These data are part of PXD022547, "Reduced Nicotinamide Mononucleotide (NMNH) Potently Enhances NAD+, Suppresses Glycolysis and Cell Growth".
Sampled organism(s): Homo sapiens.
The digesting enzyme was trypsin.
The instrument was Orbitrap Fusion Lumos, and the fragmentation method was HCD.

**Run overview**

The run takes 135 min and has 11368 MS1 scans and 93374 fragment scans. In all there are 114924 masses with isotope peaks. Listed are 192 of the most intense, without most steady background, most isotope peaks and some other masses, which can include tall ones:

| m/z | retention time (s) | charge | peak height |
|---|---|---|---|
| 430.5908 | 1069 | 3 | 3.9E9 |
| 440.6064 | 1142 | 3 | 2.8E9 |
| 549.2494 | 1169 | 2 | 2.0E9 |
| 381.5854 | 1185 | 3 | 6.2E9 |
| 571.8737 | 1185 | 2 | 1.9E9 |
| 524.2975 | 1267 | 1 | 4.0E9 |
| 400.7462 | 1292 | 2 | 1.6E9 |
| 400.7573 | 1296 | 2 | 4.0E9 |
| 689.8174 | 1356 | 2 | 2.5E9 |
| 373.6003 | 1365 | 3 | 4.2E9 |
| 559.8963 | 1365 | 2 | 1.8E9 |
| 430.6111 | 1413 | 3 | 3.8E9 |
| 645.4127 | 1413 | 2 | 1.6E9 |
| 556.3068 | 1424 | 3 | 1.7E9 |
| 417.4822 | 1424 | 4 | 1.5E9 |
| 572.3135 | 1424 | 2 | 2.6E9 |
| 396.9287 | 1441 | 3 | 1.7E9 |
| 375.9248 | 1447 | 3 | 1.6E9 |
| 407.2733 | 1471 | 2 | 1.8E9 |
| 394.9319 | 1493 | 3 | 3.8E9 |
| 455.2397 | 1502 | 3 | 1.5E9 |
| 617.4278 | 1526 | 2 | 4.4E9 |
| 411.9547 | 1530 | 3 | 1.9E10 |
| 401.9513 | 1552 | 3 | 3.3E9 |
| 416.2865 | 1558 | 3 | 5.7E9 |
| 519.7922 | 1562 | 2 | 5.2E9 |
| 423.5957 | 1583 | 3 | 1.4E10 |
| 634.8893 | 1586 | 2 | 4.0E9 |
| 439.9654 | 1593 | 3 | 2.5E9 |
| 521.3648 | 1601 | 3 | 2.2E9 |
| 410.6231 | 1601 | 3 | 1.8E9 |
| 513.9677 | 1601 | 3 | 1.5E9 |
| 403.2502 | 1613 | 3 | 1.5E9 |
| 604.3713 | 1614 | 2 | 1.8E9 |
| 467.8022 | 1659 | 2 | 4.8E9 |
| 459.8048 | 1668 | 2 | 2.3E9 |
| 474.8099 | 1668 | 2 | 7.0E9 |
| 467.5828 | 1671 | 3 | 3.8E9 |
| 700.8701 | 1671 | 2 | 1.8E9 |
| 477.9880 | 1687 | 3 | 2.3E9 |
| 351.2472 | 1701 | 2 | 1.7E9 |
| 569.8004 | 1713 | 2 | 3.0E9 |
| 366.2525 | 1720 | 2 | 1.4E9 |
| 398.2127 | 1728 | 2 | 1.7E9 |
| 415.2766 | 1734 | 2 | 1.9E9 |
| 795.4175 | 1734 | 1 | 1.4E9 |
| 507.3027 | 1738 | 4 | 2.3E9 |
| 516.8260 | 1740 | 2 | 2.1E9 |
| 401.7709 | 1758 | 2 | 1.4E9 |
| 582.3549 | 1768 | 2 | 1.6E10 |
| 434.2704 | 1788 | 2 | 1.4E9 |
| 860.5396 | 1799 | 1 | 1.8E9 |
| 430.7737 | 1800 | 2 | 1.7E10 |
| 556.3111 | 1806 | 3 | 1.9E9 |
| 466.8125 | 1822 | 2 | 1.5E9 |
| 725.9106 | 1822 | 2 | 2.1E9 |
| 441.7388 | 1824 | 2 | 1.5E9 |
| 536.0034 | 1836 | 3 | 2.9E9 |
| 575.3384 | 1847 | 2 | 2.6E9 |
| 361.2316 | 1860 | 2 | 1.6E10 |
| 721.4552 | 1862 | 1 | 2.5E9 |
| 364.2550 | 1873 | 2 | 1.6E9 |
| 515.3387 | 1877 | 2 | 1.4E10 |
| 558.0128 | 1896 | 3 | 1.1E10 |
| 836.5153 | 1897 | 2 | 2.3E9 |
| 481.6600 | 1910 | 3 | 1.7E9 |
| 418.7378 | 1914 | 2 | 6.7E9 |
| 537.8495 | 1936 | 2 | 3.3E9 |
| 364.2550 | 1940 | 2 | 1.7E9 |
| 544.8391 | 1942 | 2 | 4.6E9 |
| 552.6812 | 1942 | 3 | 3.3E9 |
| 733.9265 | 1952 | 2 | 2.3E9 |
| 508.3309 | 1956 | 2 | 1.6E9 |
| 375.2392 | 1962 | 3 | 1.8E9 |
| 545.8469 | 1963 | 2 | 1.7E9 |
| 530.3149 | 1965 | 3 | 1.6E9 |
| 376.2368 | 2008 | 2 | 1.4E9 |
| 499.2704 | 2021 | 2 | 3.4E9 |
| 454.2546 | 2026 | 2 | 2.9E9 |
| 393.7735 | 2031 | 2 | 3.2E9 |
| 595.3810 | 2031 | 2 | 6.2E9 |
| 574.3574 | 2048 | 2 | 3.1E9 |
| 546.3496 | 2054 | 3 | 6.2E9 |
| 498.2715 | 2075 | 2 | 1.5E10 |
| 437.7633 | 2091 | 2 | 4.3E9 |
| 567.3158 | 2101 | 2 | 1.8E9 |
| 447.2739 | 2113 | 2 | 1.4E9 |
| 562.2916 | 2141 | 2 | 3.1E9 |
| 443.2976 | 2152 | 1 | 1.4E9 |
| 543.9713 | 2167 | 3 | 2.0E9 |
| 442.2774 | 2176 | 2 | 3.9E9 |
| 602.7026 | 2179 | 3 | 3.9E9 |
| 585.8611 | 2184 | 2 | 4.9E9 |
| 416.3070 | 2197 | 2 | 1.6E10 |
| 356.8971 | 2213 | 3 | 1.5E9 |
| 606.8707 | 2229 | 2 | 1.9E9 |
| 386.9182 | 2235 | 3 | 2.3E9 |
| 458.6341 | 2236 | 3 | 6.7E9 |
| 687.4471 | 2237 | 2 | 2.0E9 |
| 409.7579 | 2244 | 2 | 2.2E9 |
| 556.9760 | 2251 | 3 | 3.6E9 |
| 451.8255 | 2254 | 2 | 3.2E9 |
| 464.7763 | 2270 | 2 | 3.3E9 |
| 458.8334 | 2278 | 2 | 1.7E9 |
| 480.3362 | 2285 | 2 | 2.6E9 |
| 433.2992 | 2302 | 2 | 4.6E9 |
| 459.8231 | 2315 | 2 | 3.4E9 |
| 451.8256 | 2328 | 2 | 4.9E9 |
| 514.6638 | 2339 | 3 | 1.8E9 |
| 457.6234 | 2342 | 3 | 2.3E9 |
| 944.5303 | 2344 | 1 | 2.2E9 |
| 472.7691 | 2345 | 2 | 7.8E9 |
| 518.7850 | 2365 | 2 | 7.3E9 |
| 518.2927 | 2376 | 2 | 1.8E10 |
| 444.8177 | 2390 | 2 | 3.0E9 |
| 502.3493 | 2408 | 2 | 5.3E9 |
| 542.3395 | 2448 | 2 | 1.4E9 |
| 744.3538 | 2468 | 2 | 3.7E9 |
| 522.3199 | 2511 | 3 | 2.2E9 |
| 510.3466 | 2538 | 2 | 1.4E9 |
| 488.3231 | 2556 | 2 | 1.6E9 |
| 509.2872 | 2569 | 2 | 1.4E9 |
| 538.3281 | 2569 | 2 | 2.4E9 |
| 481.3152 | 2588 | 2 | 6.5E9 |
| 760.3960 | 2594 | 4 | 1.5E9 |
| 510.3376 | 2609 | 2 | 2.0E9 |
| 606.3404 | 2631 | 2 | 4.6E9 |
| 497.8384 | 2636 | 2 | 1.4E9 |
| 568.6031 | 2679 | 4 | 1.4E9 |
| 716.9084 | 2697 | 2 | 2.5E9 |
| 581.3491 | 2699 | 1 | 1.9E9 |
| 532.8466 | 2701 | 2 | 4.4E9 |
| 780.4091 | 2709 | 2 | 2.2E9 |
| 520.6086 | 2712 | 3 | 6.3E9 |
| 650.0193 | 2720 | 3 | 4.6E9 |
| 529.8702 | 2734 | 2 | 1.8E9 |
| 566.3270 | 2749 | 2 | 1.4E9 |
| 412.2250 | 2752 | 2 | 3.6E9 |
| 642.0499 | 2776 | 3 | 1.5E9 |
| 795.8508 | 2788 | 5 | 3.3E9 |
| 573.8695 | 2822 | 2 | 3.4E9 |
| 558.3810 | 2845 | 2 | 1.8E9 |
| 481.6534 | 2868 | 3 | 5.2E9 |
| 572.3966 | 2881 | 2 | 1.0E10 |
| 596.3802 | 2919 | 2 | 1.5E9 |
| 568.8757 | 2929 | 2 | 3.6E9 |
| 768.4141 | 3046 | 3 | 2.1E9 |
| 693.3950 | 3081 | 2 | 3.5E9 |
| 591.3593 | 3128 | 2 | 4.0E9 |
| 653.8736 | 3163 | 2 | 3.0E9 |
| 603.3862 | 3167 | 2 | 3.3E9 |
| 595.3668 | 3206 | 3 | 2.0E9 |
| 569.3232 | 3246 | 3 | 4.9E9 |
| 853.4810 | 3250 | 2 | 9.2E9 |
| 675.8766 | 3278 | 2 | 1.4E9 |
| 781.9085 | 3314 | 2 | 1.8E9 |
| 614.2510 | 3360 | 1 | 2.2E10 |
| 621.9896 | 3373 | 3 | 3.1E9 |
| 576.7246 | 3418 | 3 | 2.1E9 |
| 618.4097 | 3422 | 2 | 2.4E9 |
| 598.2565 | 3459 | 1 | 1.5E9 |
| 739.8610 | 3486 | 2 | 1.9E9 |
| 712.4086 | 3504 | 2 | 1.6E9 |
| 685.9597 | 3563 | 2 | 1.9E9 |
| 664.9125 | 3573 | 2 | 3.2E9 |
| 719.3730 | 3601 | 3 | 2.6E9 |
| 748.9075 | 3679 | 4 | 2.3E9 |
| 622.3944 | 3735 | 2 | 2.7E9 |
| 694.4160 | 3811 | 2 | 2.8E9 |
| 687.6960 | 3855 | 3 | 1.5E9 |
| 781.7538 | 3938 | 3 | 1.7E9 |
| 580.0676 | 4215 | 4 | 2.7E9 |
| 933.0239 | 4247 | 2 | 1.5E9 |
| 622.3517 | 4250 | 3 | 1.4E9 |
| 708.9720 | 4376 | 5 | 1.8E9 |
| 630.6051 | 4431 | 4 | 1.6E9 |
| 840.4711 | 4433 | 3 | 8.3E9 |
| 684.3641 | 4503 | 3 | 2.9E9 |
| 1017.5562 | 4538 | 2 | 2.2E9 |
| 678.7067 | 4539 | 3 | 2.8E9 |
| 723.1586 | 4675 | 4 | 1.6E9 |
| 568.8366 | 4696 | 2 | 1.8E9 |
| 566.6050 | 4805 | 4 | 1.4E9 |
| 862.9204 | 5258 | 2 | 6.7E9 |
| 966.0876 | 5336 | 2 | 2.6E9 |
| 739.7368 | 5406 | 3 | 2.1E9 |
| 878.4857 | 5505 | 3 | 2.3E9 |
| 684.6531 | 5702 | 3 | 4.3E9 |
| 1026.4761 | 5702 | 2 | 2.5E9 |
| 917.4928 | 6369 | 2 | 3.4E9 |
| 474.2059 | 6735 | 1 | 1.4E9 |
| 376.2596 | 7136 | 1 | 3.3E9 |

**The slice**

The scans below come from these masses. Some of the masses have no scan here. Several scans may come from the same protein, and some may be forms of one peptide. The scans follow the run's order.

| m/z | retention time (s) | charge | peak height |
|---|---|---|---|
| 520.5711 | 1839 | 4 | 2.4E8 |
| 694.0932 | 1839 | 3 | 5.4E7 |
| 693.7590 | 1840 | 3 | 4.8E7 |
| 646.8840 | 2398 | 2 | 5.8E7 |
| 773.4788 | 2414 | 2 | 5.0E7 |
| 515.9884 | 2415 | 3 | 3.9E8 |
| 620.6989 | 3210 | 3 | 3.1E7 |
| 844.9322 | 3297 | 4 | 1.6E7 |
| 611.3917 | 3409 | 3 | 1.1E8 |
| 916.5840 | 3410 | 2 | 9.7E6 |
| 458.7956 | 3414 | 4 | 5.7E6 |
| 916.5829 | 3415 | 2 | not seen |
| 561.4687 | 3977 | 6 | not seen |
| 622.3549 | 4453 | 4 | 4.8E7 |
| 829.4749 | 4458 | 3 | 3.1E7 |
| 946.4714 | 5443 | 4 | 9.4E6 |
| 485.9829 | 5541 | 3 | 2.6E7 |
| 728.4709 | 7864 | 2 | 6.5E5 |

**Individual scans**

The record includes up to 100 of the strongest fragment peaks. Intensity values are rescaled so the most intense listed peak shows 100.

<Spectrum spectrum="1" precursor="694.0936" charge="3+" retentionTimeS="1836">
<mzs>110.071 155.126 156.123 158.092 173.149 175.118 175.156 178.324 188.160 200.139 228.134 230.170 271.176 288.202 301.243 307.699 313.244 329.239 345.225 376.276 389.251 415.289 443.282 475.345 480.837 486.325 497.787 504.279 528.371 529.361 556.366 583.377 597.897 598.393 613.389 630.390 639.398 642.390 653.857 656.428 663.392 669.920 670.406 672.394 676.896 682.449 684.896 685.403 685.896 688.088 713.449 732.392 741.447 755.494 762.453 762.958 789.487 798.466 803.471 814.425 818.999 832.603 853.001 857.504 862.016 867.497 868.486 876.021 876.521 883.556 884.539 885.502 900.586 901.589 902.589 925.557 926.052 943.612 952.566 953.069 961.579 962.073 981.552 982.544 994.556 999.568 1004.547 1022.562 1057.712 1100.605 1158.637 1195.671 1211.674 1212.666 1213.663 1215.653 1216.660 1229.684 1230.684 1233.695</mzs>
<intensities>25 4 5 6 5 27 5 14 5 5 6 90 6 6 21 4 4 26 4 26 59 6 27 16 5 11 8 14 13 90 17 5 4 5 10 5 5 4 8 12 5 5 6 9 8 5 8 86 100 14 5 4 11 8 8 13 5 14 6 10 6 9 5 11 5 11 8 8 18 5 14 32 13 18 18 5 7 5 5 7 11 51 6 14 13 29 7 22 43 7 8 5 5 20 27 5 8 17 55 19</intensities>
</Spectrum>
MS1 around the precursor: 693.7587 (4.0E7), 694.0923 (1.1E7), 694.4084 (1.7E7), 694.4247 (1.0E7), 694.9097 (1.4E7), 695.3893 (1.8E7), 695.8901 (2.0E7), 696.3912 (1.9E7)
Assignment: [+229.1629]-VNIGQGSHPQK[+229.1629]VK[+229.1629] with an M+1 precursor [near certain]
Fragment assignments: {"y1 +K[+229.1629]": 376.276, "y2 +V": 475.345, "y3 +K[+229.1629]": 832.603, "y4²⁺ +Q": 480.837, "y5 +P": 1057.712, "y5²⁺": 529.361, "y8²⁺ +GSH": 669.920, "y10²⁺ +GQ": 762.453, "y11²⁺ +I": 818.999, "y12²⁺ +N": 876.021, "b1 +[+229.1629]-V": 329.239, "b2 +N": 443.282, "b3 +I": 556.366, "b4 +G": 613.389, "b5 +Q": 741.447, "b6 +G": 798.466, "b7 +S": 885.502, "b8 +H": 1022.562, "b7-H2O": 867.497, "b8-H2O": 1004.547, "a1": 301.243, "a2": 415.289, "a3": 528.371, "a5": 713.449, "a7": 857.504, "precursor-NH3³⁺": 688.088, "int. PQK[+229.1629]": 583.377, "int. PQK[+229.1629]V": 682.449, "H immonium": 110.071, "whole tag": 230.170, "y10²⁺ iso1": 762.958, "y12²⁺ iso1": 876.521}

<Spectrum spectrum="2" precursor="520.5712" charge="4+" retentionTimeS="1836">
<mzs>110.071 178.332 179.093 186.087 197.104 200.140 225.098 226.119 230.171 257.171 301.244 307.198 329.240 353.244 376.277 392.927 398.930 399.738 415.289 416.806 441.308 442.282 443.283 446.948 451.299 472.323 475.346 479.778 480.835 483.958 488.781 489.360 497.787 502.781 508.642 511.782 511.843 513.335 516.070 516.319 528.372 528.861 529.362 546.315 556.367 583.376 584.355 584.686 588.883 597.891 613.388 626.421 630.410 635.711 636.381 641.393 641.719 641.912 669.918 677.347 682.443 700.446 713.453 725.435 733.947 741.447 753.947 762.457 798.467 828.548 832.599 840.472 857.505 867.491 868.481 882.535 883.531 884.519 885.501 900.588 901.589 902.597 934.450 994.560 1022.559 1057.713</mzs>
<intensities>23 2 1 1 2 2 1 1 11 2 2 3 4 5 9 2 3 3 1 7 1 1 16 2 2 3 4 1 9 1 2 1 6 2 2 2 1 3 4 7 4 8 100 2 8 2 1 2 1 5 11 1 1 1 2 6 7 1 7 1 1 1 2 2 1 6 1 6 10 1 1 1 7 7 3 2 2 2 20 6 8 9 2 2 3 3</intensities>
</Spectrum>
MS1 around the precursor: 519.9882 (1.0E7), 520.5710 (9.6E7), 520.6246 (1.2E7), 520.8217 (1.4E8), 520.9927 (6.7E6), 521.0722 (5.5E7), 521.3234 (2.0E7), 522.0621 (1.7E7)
Assignment: [+229.1629]-VNIGQGSHPQK[+229.1629]VK[+229.1629] [near certain]
Fragment assignments: {"y1 +K[+229.1629]": 376.277, "y2 +V": 475.346, "y3 +K[+229.1629]": 832.599, "y3²⁺": 416.806, "y4²⁺ +Q": 480.835, "y5 +P": 1057.713, "y5²⁺": 529.362, "y5³⁺": 353.244, "y6²⁺ +H": 597.891, "y6³⁺": 398.930, "y8²⁺ +GS": 669.918, "y8³⁺": 446.948, "y9²⁺ +Q": 733.947, "y10²⁺ +G": 762.457, "y10³⁺": 508.642, "y12³⁺ +NI": 584.355, "b1 +[+229.1629]-V": 329.240, "b2 +N": 443.283, "b3 +I": 556.367, "b4 +G": 613.388, "b5 +Q": 741.447, "b6 +G": 798.467, "b7 +S": 885.501, "b8 +H": 1022.559, "b8²⁺": 511.782, "y4-NH3²⁺": 472.323, "y9-NH3²⁺": 725.435, "y10-NH3²⁺": 753.947, "b7-H2O": 867.491, "b7-NH3": 868.481, "b8-H2O²⁺": 502.781, "a1": 301.244, "a2": 415.289, "a3": 528.372, "a5": 713.453, "a7": 857.505, "a8": 994.560, "precursor-H2O⁴⁺": 516.070, "precursor-NH3⁴⁺": 516.319, "int. GQ": 186.087, "int. SH-CO": 197.104, "int. SH": 225.098, "int. PQ": 226.119, "int. PQK[+229.1629]": 583.376, "int. PQK[+229.1629]V": 682.443, "H immonium": 110.071, "whole tag": 230.171, "y12³⁺ iso1": 584.686}

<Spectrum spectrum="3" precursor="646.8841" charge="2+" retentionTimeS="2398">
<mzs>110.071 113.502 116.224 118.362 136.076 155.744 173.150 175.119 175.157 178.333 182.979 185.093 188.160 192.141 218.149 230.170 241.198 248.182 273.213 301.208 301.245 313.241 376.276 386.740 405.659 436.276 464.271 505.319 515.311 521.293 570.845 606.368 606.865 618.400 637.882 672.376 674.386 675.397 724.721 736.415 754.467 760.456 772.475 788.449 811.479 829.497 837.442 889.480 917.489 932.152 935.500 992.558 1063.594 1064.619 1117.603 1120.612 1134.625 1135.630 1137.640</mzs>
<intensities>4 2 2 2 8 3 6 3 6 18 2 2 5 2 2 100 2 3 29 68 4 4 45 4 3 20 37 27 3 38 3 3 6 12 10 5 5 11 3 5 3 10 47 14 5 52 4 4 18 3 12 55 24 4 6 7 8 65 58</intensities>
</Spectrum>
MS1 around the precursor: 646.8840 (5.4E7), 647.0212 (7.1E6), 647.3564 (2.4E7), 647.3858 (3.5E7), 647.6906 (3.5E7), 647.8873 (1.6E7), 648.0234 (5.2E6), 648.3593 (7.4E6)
Assignment: [+229.1629]-AYGPGLEK[+229.1629] [near certain]
Fragment assignments: {"y1 +K[+229.1629]": 376.276, "y2 +E": 505.319, "y3 +L": 618.400, "y5 +PG": 772.475, "y5²⁺": 386.740, "y6 +G": 829.497, "y7 +Y": 992.558, "b1 +[+229.1629]-A": 301.208, "b2 +Y": 464.271, "b3 +G": 521.293, "b6 +PGL": 788.449, "b7 +E": 917.489, "y5-H2O": 754.467, "y6-H2O": 811.479, "a1": 273.213, "a2": 436.276, "a6": 760.456, "precursor-H2O²⁺": 637.882, "Y immonium": 136.076, "whole tag": 230.170}

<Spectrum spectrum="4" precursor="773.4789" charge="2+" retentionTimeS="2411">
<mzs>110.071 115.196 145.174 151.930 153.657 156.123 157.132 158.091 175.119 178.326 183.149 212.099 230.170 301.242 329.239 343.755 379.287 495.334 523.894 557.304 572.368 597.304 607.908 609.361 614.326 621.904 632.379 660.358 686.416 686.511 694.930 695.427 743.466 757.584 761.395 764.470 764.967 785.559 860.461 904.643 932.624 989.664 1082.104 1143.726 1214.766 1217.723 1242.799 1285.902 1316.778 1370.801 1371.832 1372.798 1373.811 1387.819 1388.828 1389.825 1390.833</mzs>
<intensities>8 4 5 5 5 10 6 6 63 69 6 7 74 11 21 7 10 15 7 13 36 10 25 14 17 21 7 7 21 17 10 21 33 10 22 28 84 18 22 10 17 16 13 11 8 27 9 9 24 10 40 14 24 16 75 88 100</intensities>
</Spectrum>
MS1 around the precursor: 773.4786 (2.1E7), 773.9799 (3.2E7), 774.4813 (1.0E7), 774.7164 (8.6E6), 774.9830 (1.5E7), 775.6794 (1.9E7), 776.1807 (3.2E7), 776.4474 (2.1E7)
Assignment: [+229.1629]-VK[+229.1629]VFGPGVER [near certain]
Fragment assignments: {"y1 +R": 175.119, "y5": 557.304, "y6 +G": 614.326, "y7 +F": 761.395, "y8 +V": 860.461, "y9 +K[+229.1629]": 1217.723, "y9²⁺": 609.361, "b1 +[+229.1629]-V": 329.239, "b3 +K[+229.1629]V": 785.559, "b4 +F": 932.624, "b5 +G": 989.664, "b5²⁺": 495.334, "b7 +PG": 1143.726, "b7²⁺": 572.368, "b8 +V": 1242.799, "b8²⁺": 621.904, "b9 +E": 1371.832, "b9²⁺": 686.416, "y1-NH3": 158.091, "y6-NH3": 597.304, "a1": 301.242, "a3": 757.584, "a4": 904.643, "precursor-H2O²⁺": 764.470, "precursor-NH3²⁺": 764.967, "whole tag": 230.170}

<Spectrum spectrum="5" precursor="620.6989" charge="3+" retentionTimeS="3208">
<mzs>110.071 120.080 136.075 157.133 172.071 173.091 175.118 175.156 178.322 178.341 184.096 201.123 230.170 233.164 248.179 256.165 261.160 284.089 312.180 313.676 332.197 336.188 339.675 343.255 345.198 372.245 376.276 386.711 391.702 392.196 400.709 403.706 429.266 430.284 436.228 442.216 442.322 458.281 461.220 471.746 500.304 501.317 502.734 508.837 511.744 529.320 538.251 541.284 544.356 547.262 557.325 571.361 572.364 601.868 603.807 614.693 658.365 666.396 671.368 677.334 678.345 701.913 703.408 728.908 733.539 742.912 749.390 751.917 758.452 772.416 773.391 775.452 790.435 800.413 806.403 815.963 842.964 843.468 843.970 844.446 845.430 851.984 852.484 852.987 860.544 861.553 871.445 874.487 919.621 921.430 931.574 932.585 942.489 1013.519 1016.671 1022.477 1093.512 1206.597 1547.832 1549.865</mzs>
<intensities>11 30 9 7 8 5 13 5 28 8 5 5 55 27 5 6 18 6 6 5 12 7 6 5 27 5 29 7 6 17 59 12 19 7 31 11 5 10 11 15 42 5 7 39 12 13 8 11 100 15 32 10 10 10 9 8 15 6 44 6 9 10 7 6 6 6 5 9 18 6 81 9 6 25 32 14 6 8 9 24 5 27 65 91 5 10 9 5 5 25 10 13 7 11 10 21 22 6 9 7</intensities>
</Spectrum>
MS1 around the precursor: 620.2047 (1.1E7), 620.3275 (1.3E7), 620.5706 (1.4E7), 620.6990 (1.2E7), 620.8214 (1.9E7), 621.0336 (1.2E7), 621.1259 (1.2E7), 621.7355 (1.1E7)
Assignment: [+229.1629]-DLAEDAPWK[+229.1629]K[+229.1629] [near certain]
Fragment assignments: {"y1 +K[+229.1629]": 376.276, "y2 +K[+229.1629]": 733.539, "y3 +W": 919.621, "y4 +P": 1016.671, "y4²⁺": 508.837, "y5²⁺ +A": 544.356, "y6²⁺ +D": 601.868, "y7²⁺ +E": 666.396, "y8²⁺ +A": 701.913, "y9²⁺ +L": 758.452, "b1 +[+229.1629]-D": 345.198, "b2 +L": 458.281, "b3 +A": 529.320, "b4 +E": 658.365, "b5 +D": 773.391, "b9²⁺": 742.912, "a2": 430.284, "precursor-H2O³⁺": 614.693, "whole tag": 230.170}

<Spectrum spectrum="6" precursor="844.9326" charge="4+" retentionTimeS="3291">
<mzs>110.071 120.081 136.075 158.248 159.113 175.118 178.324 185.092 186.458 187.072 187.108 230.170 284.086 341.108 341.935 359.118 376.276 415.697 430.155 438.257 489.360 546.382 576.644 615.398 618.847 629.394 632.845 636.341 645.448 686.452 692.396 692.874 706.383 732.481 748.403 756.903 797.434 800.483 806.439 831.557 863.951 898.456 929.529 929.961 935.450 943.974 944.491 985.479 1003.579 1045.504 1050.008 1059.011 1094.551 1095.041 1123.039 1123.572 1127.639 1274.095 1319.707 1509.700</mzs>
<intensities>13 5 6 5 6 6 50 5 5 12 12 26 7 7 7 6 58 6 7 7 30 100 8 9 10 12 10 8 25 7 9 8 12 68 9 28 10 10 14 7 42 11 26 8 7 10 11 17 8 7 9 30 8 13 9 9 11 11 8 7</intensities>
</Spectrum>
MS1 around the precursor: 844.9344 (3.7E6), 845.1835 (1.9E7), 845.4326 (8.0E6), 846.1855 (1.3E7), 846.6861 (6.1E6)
Assignment: SGLK[+229.1629]ANEPTHFTVDC[+57.0215]TEAGEGDVSVGIK[+229.1629] [near certain]
Fragment assignments: {"y1 +K[+229.1629]": 376.276, "y2 +I": 489.360, "y3 +G": 546.382, "y4 +V": 645.448, "y5 +S": 732.481, "y6 +V": 831.557, "b4": 615.398, "b5 +A": 686.452, "b6 +N": 800.483, "b7 +E": 929.529, "b9 +PT": 1127.639, "b10²⁺ +H": 632.845, "b11²⁺ +F": 706.383, "b12²⁺ +T": 756.903, "b13²⁺ +V": 806.439, "b14²⁺ +D": 863.951, "b15²⁺ +C[+57.0215]": 943.974, "b17²⁺ +TE": 1059.011, "b18²⁺ +A": 1094.551, "b19²⁺ +G": 1123.039, "b12-NH3²⁺": 748.403, "b13-H2O²⁺": 797.434, "b15-NH3²⁺": 935.450, "b16-H2O²⁺": 985.479, "b17-H2O²⁺": 1050.008, "int. VS-CO": 159.113, "int. GE": 187.072, "int. VS": 187.108, "int. GEGD": 359.118, "H immonium": 110.071, "F immonium": 120.081, "whole tag": 230.170}

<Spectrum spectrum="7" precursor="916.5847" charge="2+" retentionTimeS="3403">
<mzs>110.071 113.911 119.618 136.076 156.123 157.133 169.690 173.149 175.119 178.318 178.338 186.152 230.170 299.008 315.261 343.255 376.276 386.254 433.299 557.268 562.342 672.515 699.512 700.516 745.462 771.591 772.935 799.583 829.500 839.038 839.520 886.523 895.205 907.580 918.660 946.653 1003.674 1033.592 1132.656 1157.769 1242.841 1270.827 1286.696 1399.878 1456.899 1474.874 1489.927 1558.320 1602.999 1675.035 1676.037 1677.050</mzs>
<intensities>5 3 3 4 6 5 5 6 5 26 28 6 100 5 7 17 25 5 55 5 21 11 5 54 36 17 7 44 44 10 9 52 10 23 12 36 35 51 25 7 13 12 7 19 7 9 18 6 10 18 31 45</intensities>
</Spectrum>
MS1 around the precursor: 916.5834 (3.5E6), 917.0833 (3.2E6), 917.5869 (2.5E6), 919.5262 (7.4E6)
Assignment: [+229.1629]-IK[+229.1629]VFGPGIEGK[+229.1629] [near certain]
Fragment assignments: {"y1 +K[+229.1629]": 376.276, "y2 +G": 433.299, "y3 +E": 562.342, "y6 +PGI": 829.500, "y7 +G": 886.523, "y8 +F": 1033.592, "y9 +V": 1132.656, "y10 +K[+229.1629]": 1489.927, "y10²⁺": 745.462, "b1 +[+229.1629]-I": 343.255, "b2 +K[+229.1629]": 700.516, "b3 +V": 799.583, "b4 +F": 946.653, "b5 +G": 1003.674, "b8 +PGI": 1270.827, "b9 +E": 1399.878, "b10 +G": 1456.899, "a1": 315.261, "a2": 672.515, "a3": 771.591, "a4": 918.660, "a8": 1242.841, "precursor-H2O²⁺": 907.580, "whole tag": 230.170}

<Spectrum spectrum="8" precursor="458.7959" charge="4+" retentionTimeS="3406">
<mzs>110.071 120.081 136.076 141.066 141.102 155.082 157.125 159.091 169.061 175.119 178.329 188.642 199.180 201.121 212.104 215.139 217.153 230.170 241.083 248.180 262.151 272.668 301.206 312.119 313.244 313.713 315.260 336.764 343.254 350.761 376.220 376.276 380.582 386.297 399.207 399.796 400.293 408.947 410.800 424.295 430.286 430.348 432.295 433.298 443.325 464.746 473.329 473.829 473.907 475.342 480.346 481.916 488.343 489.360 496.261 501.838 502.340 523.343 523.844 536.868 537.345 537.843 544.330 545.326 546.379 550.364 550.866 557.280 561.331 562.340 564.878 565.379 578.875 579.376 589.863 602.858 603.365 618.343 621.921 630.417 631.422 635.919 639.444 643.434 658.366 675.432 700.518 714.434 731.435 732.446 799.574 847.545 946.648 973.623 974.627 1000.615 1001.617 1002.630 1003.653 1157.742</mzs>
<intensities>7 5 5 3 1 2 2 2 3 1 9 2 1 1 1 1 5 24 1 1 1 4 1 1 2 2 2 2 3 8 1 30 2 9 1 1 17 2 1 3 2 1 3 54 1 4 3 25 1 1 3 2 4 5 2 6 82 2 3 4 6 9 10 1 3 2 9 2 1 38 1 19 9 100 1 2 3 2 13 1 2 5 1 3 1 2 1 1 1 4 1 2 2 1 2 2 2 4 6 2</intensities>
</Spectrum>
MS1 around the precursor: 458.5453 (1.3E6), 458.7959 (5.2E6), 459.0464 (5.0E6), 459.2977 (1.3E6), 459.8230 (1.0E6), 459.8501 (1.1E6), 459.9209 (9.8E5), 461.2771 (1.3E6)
Same neutral mass as scan 7, in a different charge state and at about the same time. The peaks in common include scan 7's b1, b2, b3, b4, y1, y2 and y3.
Assignment: [+229.1629]-IK[+229.1629]VFGPGIEGK[+229.1629] [near certain]
Fragment assignments: {"y1 +K[+229.1629]": 376.276, "y1²⁺": 188.642, "y2 +G": 433.298, "y2²⁺": 217.153, "y3 +E": 562.340, "y5 +GI": 732.446, "b1 +[+229.1629]-I": 343.254, "b2 +K[+229.1629]": 700.518, "b2²⁺": 350.761, "b3 +V": 799.574, "b3²⁺": 400.293, "b4 +F": 946.648, "b4²⁺": 473.829, "b5²⁺ +G": 502.340, "b6²⁺ +P": 550.866, "b7 +G": 1157.742, "b7²⁺": 579.376, "b8²⁺ +I": 635.919, "y3-H2O": 544.330, "y3-H2O²⁺": 272.668, "y5-H2O": 714.434, "a1": 315.260, "int. GP": 155.082, "int. GPG": 212.104, "F immonium": 120.081, "whole tag": 230.170}

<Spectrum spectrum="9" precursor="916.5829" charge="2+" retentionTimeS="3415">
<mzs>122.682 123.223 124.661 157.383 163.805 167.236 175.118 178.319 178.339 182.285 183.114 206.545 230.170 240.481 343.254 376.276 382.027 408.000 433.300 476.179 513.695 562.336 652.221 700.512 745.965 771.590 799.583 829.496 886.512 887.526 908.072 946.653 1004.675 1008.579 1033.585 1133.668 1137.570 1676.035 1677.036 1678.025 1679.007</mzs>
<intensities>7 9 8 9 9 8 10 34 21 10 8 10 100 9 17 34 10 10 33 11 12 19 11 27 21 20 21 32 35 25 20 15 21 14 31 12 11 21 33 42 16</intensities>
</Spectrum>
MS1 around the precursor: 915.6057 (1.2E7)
Same neutral mass as scan 8, in a different charge state and at about the same time. Recurring here: that scan's b1, b2, b3, b4, y1, y2 and y3.
Assignment: [+229.1629]-IK[+229.1629]VFGPGIEGK[+229.1629] [near certain]
Fragment assignments: {"y1 +K[+229.1629]": 376.276, "y2 +G": 433.300, "y3 +E": 562.336, "y6 +PGI": 829.496, "y7 +G": 886.512, "y8 +F": 1033.585, "b1 +[+229.1629]-I": 343.254, "b2 +K[+229.1629]": 700.512, "b3 +V": 799.583, "b4 +F": 946.653, "a3": 771.590, "precursor-NH3²⁺": 908.072, "whole tag": 230.170}

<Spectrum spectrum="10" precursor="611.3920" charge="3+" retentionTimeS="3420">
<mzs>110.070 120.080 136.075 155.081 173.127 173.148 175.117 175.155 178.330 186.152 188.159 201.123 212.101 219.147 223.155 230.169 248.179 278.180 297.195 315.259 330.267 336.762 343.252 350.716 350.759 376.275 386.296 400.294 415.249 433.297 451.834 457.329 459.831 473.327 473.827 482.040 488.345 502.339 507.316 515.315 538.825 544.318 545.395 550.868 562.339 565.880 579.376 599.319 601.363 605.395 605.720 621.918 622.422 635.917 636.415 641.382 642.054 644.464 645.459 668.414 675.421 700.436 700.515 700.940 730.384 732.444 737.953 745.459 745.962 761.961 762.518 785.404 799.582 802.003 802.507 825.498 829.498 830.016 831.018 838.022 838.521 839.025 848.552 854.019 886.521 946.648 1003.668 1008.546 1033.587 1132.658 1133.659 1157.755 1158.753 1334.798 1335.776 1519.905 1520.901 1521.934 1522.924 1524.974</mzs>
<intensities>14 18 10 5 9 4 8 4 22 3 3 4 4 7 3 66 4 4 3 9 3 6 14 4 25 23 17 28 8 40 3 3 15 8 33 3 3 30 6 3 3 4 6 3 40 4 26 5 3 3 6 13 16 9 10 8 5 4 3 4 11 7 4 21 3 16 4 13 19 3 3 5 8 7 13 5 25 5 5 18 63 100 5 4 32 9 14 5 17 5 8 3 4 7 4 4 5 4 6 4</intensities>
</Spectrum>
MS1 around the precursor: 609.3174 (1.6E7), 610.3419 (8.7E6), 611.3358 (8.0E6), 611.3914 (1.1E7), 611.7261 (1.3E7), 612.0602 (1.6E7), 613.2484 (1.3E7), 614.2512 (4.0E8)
The same neutral mass as scan 8, at another charge and at about the same time. Recurring here: that scan's b6²⁺, b7, b7²⁺, b8²⁺, y1, y2, y3 and y5.
Assignment: [+229.1629]-IK[+229.1629]VFGPGIEGK[+229.1629] [near certain]
Fragment assignments: {"y1 +K[+229.1629]": 376.275, "y2 +G": 433.297, "y3 +E": 562.339, "y4 +I": 675.421, "y5 +G": 732.444, "y6 +P": 829.498, "y6²⁺": 415.249, "y7 +G": 886.521, "y8 +F": 1033.587, "y9 +V": 1132.658, "y10²⁺ +K[+229.1629]": 745.459, "b1 +[+229.1629]-I": 343.252, "b2 +K[+229.1629]": 700.515, "b2²⁺": 350.759, "b3 +V": 799.582, "b3²⁺": 400.294, "b4 +F": 946.648, "b4²⁺": 473.827, "b5 +G": 1003.668, "b5²⁺": 502.339, "b6²⁺ +P": 550.868, "b7 +G": 1157.755, "b7²⁺": 579.376, "b8²⁺ +I": 635.917, "b9²⁺ +E": 700.436, "a1": 315.259, "precursor-H2O³⁺": 605.395, "precursor-NH3³⁺": 605.720, "int. GP": 155.081, "int. GPG": 212.101, "F immonium": 120.080, "whole tag": 230.169, "b8²⁺ iso1": 636.415, "y10²⁺ iso1": 745.962, "b7 iso1": 1158.753}

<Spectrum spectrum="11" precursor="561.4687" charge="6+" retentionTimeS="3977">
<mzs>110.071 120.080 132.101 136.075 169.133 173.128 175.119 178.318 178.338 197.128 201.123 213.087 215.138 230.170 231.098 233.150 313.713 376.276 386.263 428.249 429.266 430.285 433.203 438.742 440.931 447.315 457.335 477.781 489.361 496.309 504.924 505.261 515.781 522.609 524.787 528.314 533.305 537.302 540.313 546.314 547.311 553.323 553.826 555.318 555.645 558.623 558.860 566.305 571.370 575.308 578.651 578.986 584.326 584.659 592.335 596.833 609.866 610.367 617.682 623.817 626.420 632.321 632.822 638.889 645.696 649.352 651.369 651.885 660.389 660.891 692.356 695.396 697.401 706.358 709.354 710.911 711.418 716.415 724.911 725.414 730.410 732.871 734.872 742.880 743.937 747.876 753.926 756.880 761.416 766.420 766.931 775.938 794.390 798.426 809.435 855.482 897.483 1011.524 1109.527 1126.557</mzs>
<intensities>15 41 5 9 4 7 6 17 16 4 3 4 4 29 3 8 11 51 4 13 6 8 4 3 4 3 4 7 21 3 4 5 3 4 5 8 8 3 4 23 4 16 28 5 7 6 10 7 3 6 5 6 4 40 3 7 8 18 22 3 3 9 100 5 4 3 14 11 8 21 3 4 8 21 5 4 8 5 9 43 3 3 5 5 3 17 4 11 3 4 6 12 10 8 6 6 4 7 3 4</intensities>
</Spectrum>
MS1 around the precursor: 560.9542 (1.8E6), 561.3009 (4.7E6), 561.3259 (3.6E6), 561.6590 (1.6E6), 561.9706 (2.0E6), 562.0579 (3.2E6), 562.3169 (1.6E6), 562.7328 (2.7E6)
Assignment: [+229.1629]-DVFREATTDFTVDSRPLTQVGGDHIK[+229.1629] with an M+1 precursor [near certain]
Fragment assignments: {"y1 +K[+229.1629]": 376.276, "y2 +I": 489.361, "y3 +H": 626.420, "y3²⁺": 313.713, "y6 +GGD": 855.482, "y6²⁺": 428.249, "y7²⁺ +V": 477.781, "y9²⁺ +TQ": 592.335, "y11²⁺ +PL": 697.401, "y13³⁺ +SR": 546.314, "y14³⁺ +D": 584.659, "y15³⁺ +V": 617.682, "y16³⁺ +T": 651.369, "b5²⁺": 438.742, "b7²⁺ +AT": 524.787, "b8²⁺ +T": 575.308, "b9²⁺ +D": 632.822, "b10²⁺ +F": 706.358, "b11²⁺ +T": 756.880, "b4-NH3": 730.410, "b7-H2O²⁺": 515.781, "b8-H2O²⁺": 566.305, "b9-H2O²⁺": 623.817, "b11-H2O²⁺": 747.876, "int. TV-CO": 173.128, "int. LT-H2O": 197.128, "int. TV": 201.123, "int. LT": 215.138, "H immonium": 110.071, "F immonium": 120.080, "whole tag": 230.170}

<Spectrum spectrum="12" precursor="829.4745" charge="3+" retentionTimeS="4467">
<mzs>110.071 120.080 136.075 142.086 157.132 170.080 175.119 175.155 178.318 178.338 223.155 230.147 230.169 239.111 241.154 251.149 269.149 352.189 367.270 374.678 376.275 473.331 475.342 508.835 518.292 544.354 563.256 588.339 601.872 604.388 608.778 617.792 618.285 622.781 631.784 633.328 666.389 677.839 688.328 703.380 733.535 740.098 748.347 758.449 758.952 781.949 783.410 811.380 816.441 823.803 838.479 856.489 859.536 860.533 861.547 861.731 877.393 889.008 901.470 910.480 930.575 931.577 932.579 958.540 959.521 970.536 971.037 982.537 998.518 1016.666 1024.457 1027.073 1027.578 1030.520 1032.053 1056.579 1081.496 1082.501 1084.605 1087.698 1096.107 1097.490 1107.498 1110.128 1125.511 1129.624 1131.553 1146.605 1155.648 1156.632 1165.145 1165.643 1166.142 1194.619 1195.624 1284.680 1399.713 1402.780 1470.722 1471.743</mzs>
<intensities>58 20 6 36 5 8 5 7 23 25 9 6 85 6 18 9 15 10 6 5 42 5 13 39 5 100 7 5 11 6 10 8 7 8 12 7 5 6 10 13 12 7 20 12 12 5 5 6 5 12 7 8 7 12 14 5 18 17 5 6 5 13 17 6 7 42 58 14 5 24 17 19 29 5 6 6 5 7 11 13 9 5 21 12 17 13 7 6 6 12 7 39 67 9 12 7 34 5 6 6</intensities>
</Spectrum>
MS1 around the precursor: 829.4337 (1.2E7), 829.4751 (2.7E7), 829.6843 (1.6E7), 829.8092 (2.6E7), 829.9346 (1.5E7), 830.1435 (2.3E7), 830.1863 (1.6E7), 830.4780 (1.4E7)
Compared with scan 5, this peptide measures about 626.33 Da heavier. The peaks in common include scan 5's y1, y2, y4, y4²⁺, y5²⁺, y6²⁺, y7²⁺ and y9²⁺. Moved by the same mass: that scan's b2 to 1084.605 (b7 here), b3 to 1155.648 (b8 here), b4 to 1284.680 (b9 here), b5 to 1399.713 (b10 here).
Assignment: [+229.1629]-PVTEK[+72.0211]DLAEDAPWK[+229.1629]K[+229.1629] [likely]
Fragment assignments: {"y1 +K[+229.1629]": 376.275, "y2 +K[+229.1629]": 733.535, "y2²⁺": 367.270, "y4 +PW": 1016.666, "y4²⁺": 508.835, "y5 +A": 1087.698, "y5²⁺": 544.354, "y6²⁺ +D": 601.872, "y7²⁺ +E": 666.389, "y9²⁺ +LA": 758.449, "b5": 856.489, "b7 +DL": 1084.605, "b8 +A": 1155.648, "b9 +E": 1284.680, "b10 +D": 1399.713, "b5-H2O": 838.479, "precursor-NH3³⁺": 823.803, "whole tag": 230.169, "y9²⁺ iso1": 758.952}

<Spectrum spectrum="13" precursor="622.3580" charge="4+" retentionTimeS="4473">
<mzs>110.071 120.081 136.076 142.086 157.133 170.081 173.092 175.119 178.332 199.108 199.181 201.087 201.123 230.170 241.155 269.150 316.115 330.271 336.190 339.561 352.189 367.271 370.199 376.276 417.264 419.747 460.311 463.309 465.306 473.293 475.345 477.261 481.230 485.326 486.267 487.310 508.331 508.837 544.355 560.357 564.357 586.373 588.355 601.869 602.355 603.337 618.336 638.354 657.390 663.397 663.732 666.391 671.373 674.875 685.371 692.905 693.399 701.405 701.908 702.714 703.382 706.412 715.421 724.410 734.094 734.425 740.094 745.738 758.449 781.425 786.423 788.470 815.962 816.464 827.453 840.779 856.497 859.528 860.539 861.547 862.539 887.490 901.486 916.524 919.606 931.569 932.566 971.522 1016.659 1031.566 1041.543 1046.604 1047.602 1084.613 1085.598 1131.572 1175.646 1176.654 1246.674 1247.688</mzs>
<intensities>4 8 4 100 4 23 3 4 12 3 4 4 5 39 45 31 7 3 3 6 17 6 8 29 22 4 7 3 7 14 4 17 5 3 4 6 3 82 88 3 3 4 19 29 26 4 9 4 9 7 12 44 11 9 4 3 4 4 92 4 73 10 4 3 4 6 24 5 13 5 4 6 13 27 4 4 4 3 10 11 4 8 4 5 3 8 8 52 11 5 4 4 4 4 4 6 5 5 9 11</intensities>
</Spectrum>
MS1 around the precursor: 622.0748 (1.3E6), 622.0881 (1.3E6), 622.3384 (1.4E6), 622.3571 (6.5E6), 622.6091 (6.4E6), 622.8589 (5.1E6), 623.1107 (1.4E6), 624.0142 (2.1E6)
Compared with scan 5, the neutral mass is about 626.33 Da heavier. The peaks in common include scan 5's y3, y4, y4²⁺, y5²⁺, y6²⁺, y7²⁺, y8²⁺ and y9²⁺. Moved by the same mass: scan 5's b1 to 971.522 (b6 here), b2 to 1084.613 (b7 here).
Assignment: [+229.1629]-PVTEK[+72.0211]DLAEDAPWK[+229.1629]K[+229.1629] [likely]
Fragment assignments: {"y1 +K[+229.1629]": 376.276, "y2²⁺ +K[+229.1629]": 367.271, "y3 +W": 919.606, "y3²⁺": 460.311, "y4 +P": 1016.659, "y4²⁺": 508.837, "y4³⁺": 339.561, "y5²⁺ +A": 544.355, "y6²⁺ +D": 601.869, "y7²⁺ +E": 666.391, "y8²⁺ +A": 701.908, "y9²⁺ +L": 758.449, "y10²⁺ +D": 815.962, "b5": 856.497, "b6 +D": 971.522, "b6²⁺": 486.267, "b7 +L": 1084.613, "y7-H2O²⁺": 657.390, "y8-H2O²⁺": 692.905, "y8-NH3²⁺": 693.399, "b5-H2O²⁺": 419.747, "b6-H2O²⁺": 477.261, "int. AED": 316.115, "whole tag": 230.170}

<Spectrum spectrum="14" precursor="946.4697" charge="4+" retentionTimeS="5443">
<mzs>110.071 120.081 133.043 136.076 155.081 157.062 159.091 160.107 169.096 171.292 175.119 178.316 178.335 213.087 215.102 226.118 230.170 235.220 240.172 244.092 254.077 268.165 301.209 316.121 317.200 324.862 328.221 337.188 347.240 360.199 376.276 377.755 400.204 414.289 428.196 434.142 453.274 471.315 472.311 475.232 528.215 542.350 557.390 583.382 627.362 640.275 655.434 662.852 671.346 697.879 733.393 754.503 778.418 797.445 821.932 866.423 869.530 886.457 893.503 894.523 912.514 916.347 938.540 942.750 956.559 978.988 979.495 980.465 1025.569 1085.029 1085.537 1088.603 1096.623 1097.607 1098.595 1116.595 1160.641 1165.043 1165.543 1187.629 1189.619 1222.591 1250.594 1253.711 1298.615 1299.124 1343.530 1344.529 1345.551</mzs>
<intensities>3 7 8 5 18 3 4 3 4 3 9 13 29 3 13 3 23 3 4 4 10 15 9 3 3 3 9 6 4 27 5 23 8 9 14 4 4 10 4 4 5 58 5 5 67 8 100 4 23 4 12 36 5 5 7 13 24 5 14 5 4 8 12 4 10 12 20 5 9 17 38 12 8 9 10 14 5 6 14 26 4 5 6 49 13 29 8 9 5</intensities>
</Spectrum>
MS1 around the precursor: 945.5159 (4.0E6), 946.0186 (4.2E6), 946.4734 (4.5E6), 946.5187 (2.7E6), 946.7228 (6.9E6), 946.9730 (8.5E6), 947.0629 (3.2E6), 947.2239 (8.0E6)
Assignment: [+229.1629]-ALGALVDSC[+57.0215]APGLC[+57.0215]PDWESWDPQK[+229.1629]PVDNAR [near certain]
Fragment assignments: {"y1 +R": 175.119, "y3 +NA": 360.199, "y4 +D": 475.232, "y6 +PV": 671.346, "y9 +PQK[+229.1629]": 1253.711, "y9²⁺": 627.362, "y14²⁺": 978.988, "y16²⁺ +PD": 1085.029, "y17²⁺ +C[+57.0215]": 1165.043, "y20²⁺ +PGL": 1298.615, "b1 +[+229.1629]-A": 301.209, "b2 +L": 414.289, "b3 +G": 471.315, "b4 +A": 542.350, "b5 +L": 655.434, "b6 +V": 754.503, "b7 +D": 869.530, "b8 +S": 956.559, "b9 +C[+57.0215]": 1116.595, "b10 +A": 1187.629, "b8-H2O": 938.540, "b9-H2O": 1098.595, "a9": 1088.603, "int. PG": 155.081, "int. AP": 169.096, "int. PD": 213.087, "int. VD": 215.102, "int. PQ": 226.118, "int. PGL": 268.165, "int. PGLC[+57.0215]": 428.196, "int. PGLC[+57.0215]PD": 640.275, "int. PQK[+229.1629]PVD": 894.523, "C(cam) immonium": 133.043, "W immonium": 159.091, "whole tag": 230.170, "y14²⁺ iso1": 979.495, "y16²⁺ iso1": 1085.537, "y17²⁺ iso1": 1165.543, "y20²⁺ iso1": 1299.124}

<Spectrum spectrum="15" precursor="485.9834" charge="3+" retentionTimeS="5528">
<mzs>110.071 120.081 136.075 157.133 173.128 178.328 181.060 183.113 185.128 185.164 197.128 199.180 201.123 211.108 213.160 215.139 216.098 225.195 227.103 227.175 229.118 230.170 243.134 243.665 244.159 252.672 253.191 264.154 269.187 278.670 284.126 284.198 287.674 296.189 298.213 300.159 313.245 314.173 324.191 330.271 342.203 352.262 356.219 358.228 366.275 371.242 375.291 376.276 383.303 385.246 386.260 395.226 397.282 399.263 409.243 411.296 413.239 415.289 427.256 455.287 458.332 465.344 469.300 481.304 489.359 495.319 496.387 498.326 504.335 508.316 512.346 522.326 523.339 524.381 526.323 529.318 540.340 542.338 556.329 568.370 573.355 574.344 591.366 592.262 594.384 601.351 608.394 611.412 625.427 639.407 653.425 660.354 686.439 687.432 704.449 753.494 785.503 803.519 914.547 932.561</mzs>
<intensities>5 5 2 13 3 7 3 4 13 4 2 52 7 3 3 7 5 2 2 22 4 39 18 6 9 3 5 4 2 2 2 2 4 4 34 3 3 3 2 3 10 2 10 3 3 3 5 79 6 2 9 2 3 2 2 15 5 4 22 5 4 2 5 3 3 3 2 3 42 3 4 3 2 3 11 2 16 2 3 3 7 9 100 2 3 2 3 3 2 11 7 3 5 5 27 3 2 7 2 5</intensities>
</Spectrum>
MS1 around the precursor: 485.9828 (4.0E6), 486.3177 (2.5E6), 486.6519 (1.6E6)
Assignment: LIALLEVLSQK[+229.1629] [near certain]
Fragment assignments: {"y1 +K[+229.1629]": 376.276, "y2 +Q": 504.335, "y2²⁺": 252.672, "y3 +S": 591.366, "y3²⁺": 296.189, "y4 +L": 704.449, "y5 +V": 803.519, "y6 +E": 932.561, "b2 +LI": 227.175, "b3 +A": 298.213, "b4 +L": 411.296, "b5 +L": 524.381, "b6 +E": 653.425, "y2-NH3²⁺": 244.159, "y3-H2O": 573.355, "y3-NH3": 574.344, "y3-NH3²⁺": 287.674, "y4-H2O": 686.439, "y5-H2O": 785.503, "y6-H2O": 914.547, "a2": 199.180, "a4": 383.303, "a5": 496.387, "a6": 625.427, "int. IA-CO": 157.133, "int. LS-CO": 173.128, "int. LS-H2O": 183.113, "int. IA": 185.128, "int. VL-CO": 185.164, "int. LS": 201.123, "int. EV-H2O": 211.108, "int. VL": 213.160, "int. LE-CO": 215.139, "int. SQ": 216.098, "int. EV": 229.118, "int. LE": 243.134, "int. LEV-H2O": 324.191, "int. LEV": 342.203, "int. LLE": 356.219, "int. ALLE": 427.256, "int. LLEV": 455.287, "whole tag": 230.170}

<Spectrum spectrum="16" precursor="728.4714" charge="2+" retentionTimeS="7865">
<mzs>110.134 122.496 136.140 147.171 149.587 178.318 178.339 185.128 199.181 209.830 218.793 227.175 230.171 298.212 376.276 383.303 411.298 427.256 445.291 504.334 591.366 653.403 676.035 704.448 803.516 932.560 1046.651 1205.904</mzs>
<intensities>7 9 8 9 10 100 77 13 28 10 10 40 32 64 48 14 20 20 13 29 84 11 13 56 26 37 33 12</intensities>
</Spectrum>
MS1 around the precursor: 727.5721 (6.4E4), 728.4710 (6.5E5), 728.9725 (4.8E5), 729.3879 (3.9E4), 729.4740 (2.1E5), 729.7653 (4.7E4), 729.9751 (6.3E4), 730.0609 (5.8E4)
The same neutral mass as scan 15, in a different charge state, but 39 min later. The peaks in common include that scan's b3, b4, y1, y2, y3, y4, y5 and y6.
Assignment: LIALLEVLSQK[+229.1629] [near certain]
Fragment assignments: {"y1 +K[+229.1629]": 376.276, "y2 +Q": 504.334, "y3 +S": 591.366, "y4 +L": 704.448, "y5 +V": 803.516, "y6 +E": 932.560, "b2 +LI": 227.175, "b3 +A": 298.212, "b4 +L": 411.298, "a2": 199.181, "a4": 383.303, "int. IA": 185.128, "int. ALLE": 427.256, "whole tag": 230.171}

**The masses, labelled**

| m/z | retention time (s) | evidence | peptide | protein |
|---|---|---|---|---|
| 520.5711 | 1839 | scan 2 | [+229.1629]-VNIGQGSHPQK[+229.1629]VK[+229.1629] | FLNB |
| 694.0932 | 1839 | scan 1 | [+229.1629]-VNIGQGSHPQK[+229.1629]VK[+229.1629] with an M+1 precursor | FLNB |
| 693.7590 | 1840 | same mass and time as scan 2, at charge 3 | [+229.1629]-VNIGQGSHPQK[+229.1629]VK[+229.1629] | FLNB |
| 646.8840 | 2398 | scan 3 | [+229.1629]-AYGPGLEK[+229.1629] | FLNB |
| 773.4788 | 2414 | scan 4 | [+229.1629]-VK[+229.1629]VFGPGVER | FLNB |
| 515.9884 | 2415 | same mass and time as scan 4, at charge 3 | [+229.1629]-VK[+229.1629]VFGPGVER | FLNB |
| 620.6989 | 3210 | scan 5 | [+229.1629]-DLAEDAPWK[+229.1629]K[+229.1629] | FLNB (or a close relative) |
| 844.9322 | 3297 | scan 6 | SGLK[+229.1629]ANEPTHFTVDC[+57.0215]TEAGEGDVSVGIK[+229.1629] | FLNB |
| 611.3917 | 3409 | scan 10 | [+229.1629]-IK[+229.1629]VFGPGIEGK[+229.1629] | FLNB |
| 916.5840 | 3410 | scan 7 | [+229.1629]-IK[+229.1629]VFGPGIEGK[+229.1629] | FLNB |
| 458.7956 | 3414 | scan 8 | [+229.1629]-IK[+229.1629]VFGPGIEGK[+229.1629] | FLNB |
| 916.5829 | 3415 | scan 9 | [+229.1629]-IK[+229.1629]VFGPGIEGK[+229.1629] | FLNB |
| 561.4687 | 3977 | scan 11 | [+229.1629]-DVFREATTDFTVDSRPLTQVGGDHIK[+229.1629] with an M+1 precursor | FLNB |
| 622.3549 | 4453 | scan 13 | [+229.1629]-PVTEK[+72.0211]DLAEDAPWK[+229.1629]K[+229.1629] (uncertain) | FLNB, if the peptide is right |
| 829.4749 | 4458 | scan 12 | [+229.1629]-PVTEK[+72.0211]DLAEDAPWK[+229.1629]K[+229.1629] (uncertain) | FLNB, if the peptide is right |
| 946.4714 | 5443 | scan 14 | [+229.1629]-ALGALVDSC[+57.0215]APGLC[+57.0215]PDWESWDPQK[+229.1629]PVDNAR | FLNB |
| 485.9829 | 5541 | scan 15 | LIALLEVLSQK[+229.1629] | FLNB (or a close relative) |
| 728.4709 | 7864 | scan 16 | LIALLEVLSQK[+229.1629] | FLNB (or a close relative) |

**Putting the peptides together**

- Scans 1, 2, 3, 4, 5, 6, 7, 8, 9, 10, 11, 14, 15 and 16: 9 peptides of Filamin-B (FLNB, O75369). These scans cover residues 7-16, 50-60, 170-199, 650-657, 734-782 and 1231-1267 of its 2602 residues. 2 of the peptides could also come from a close relative. Scans 12 and 13 may belong here too.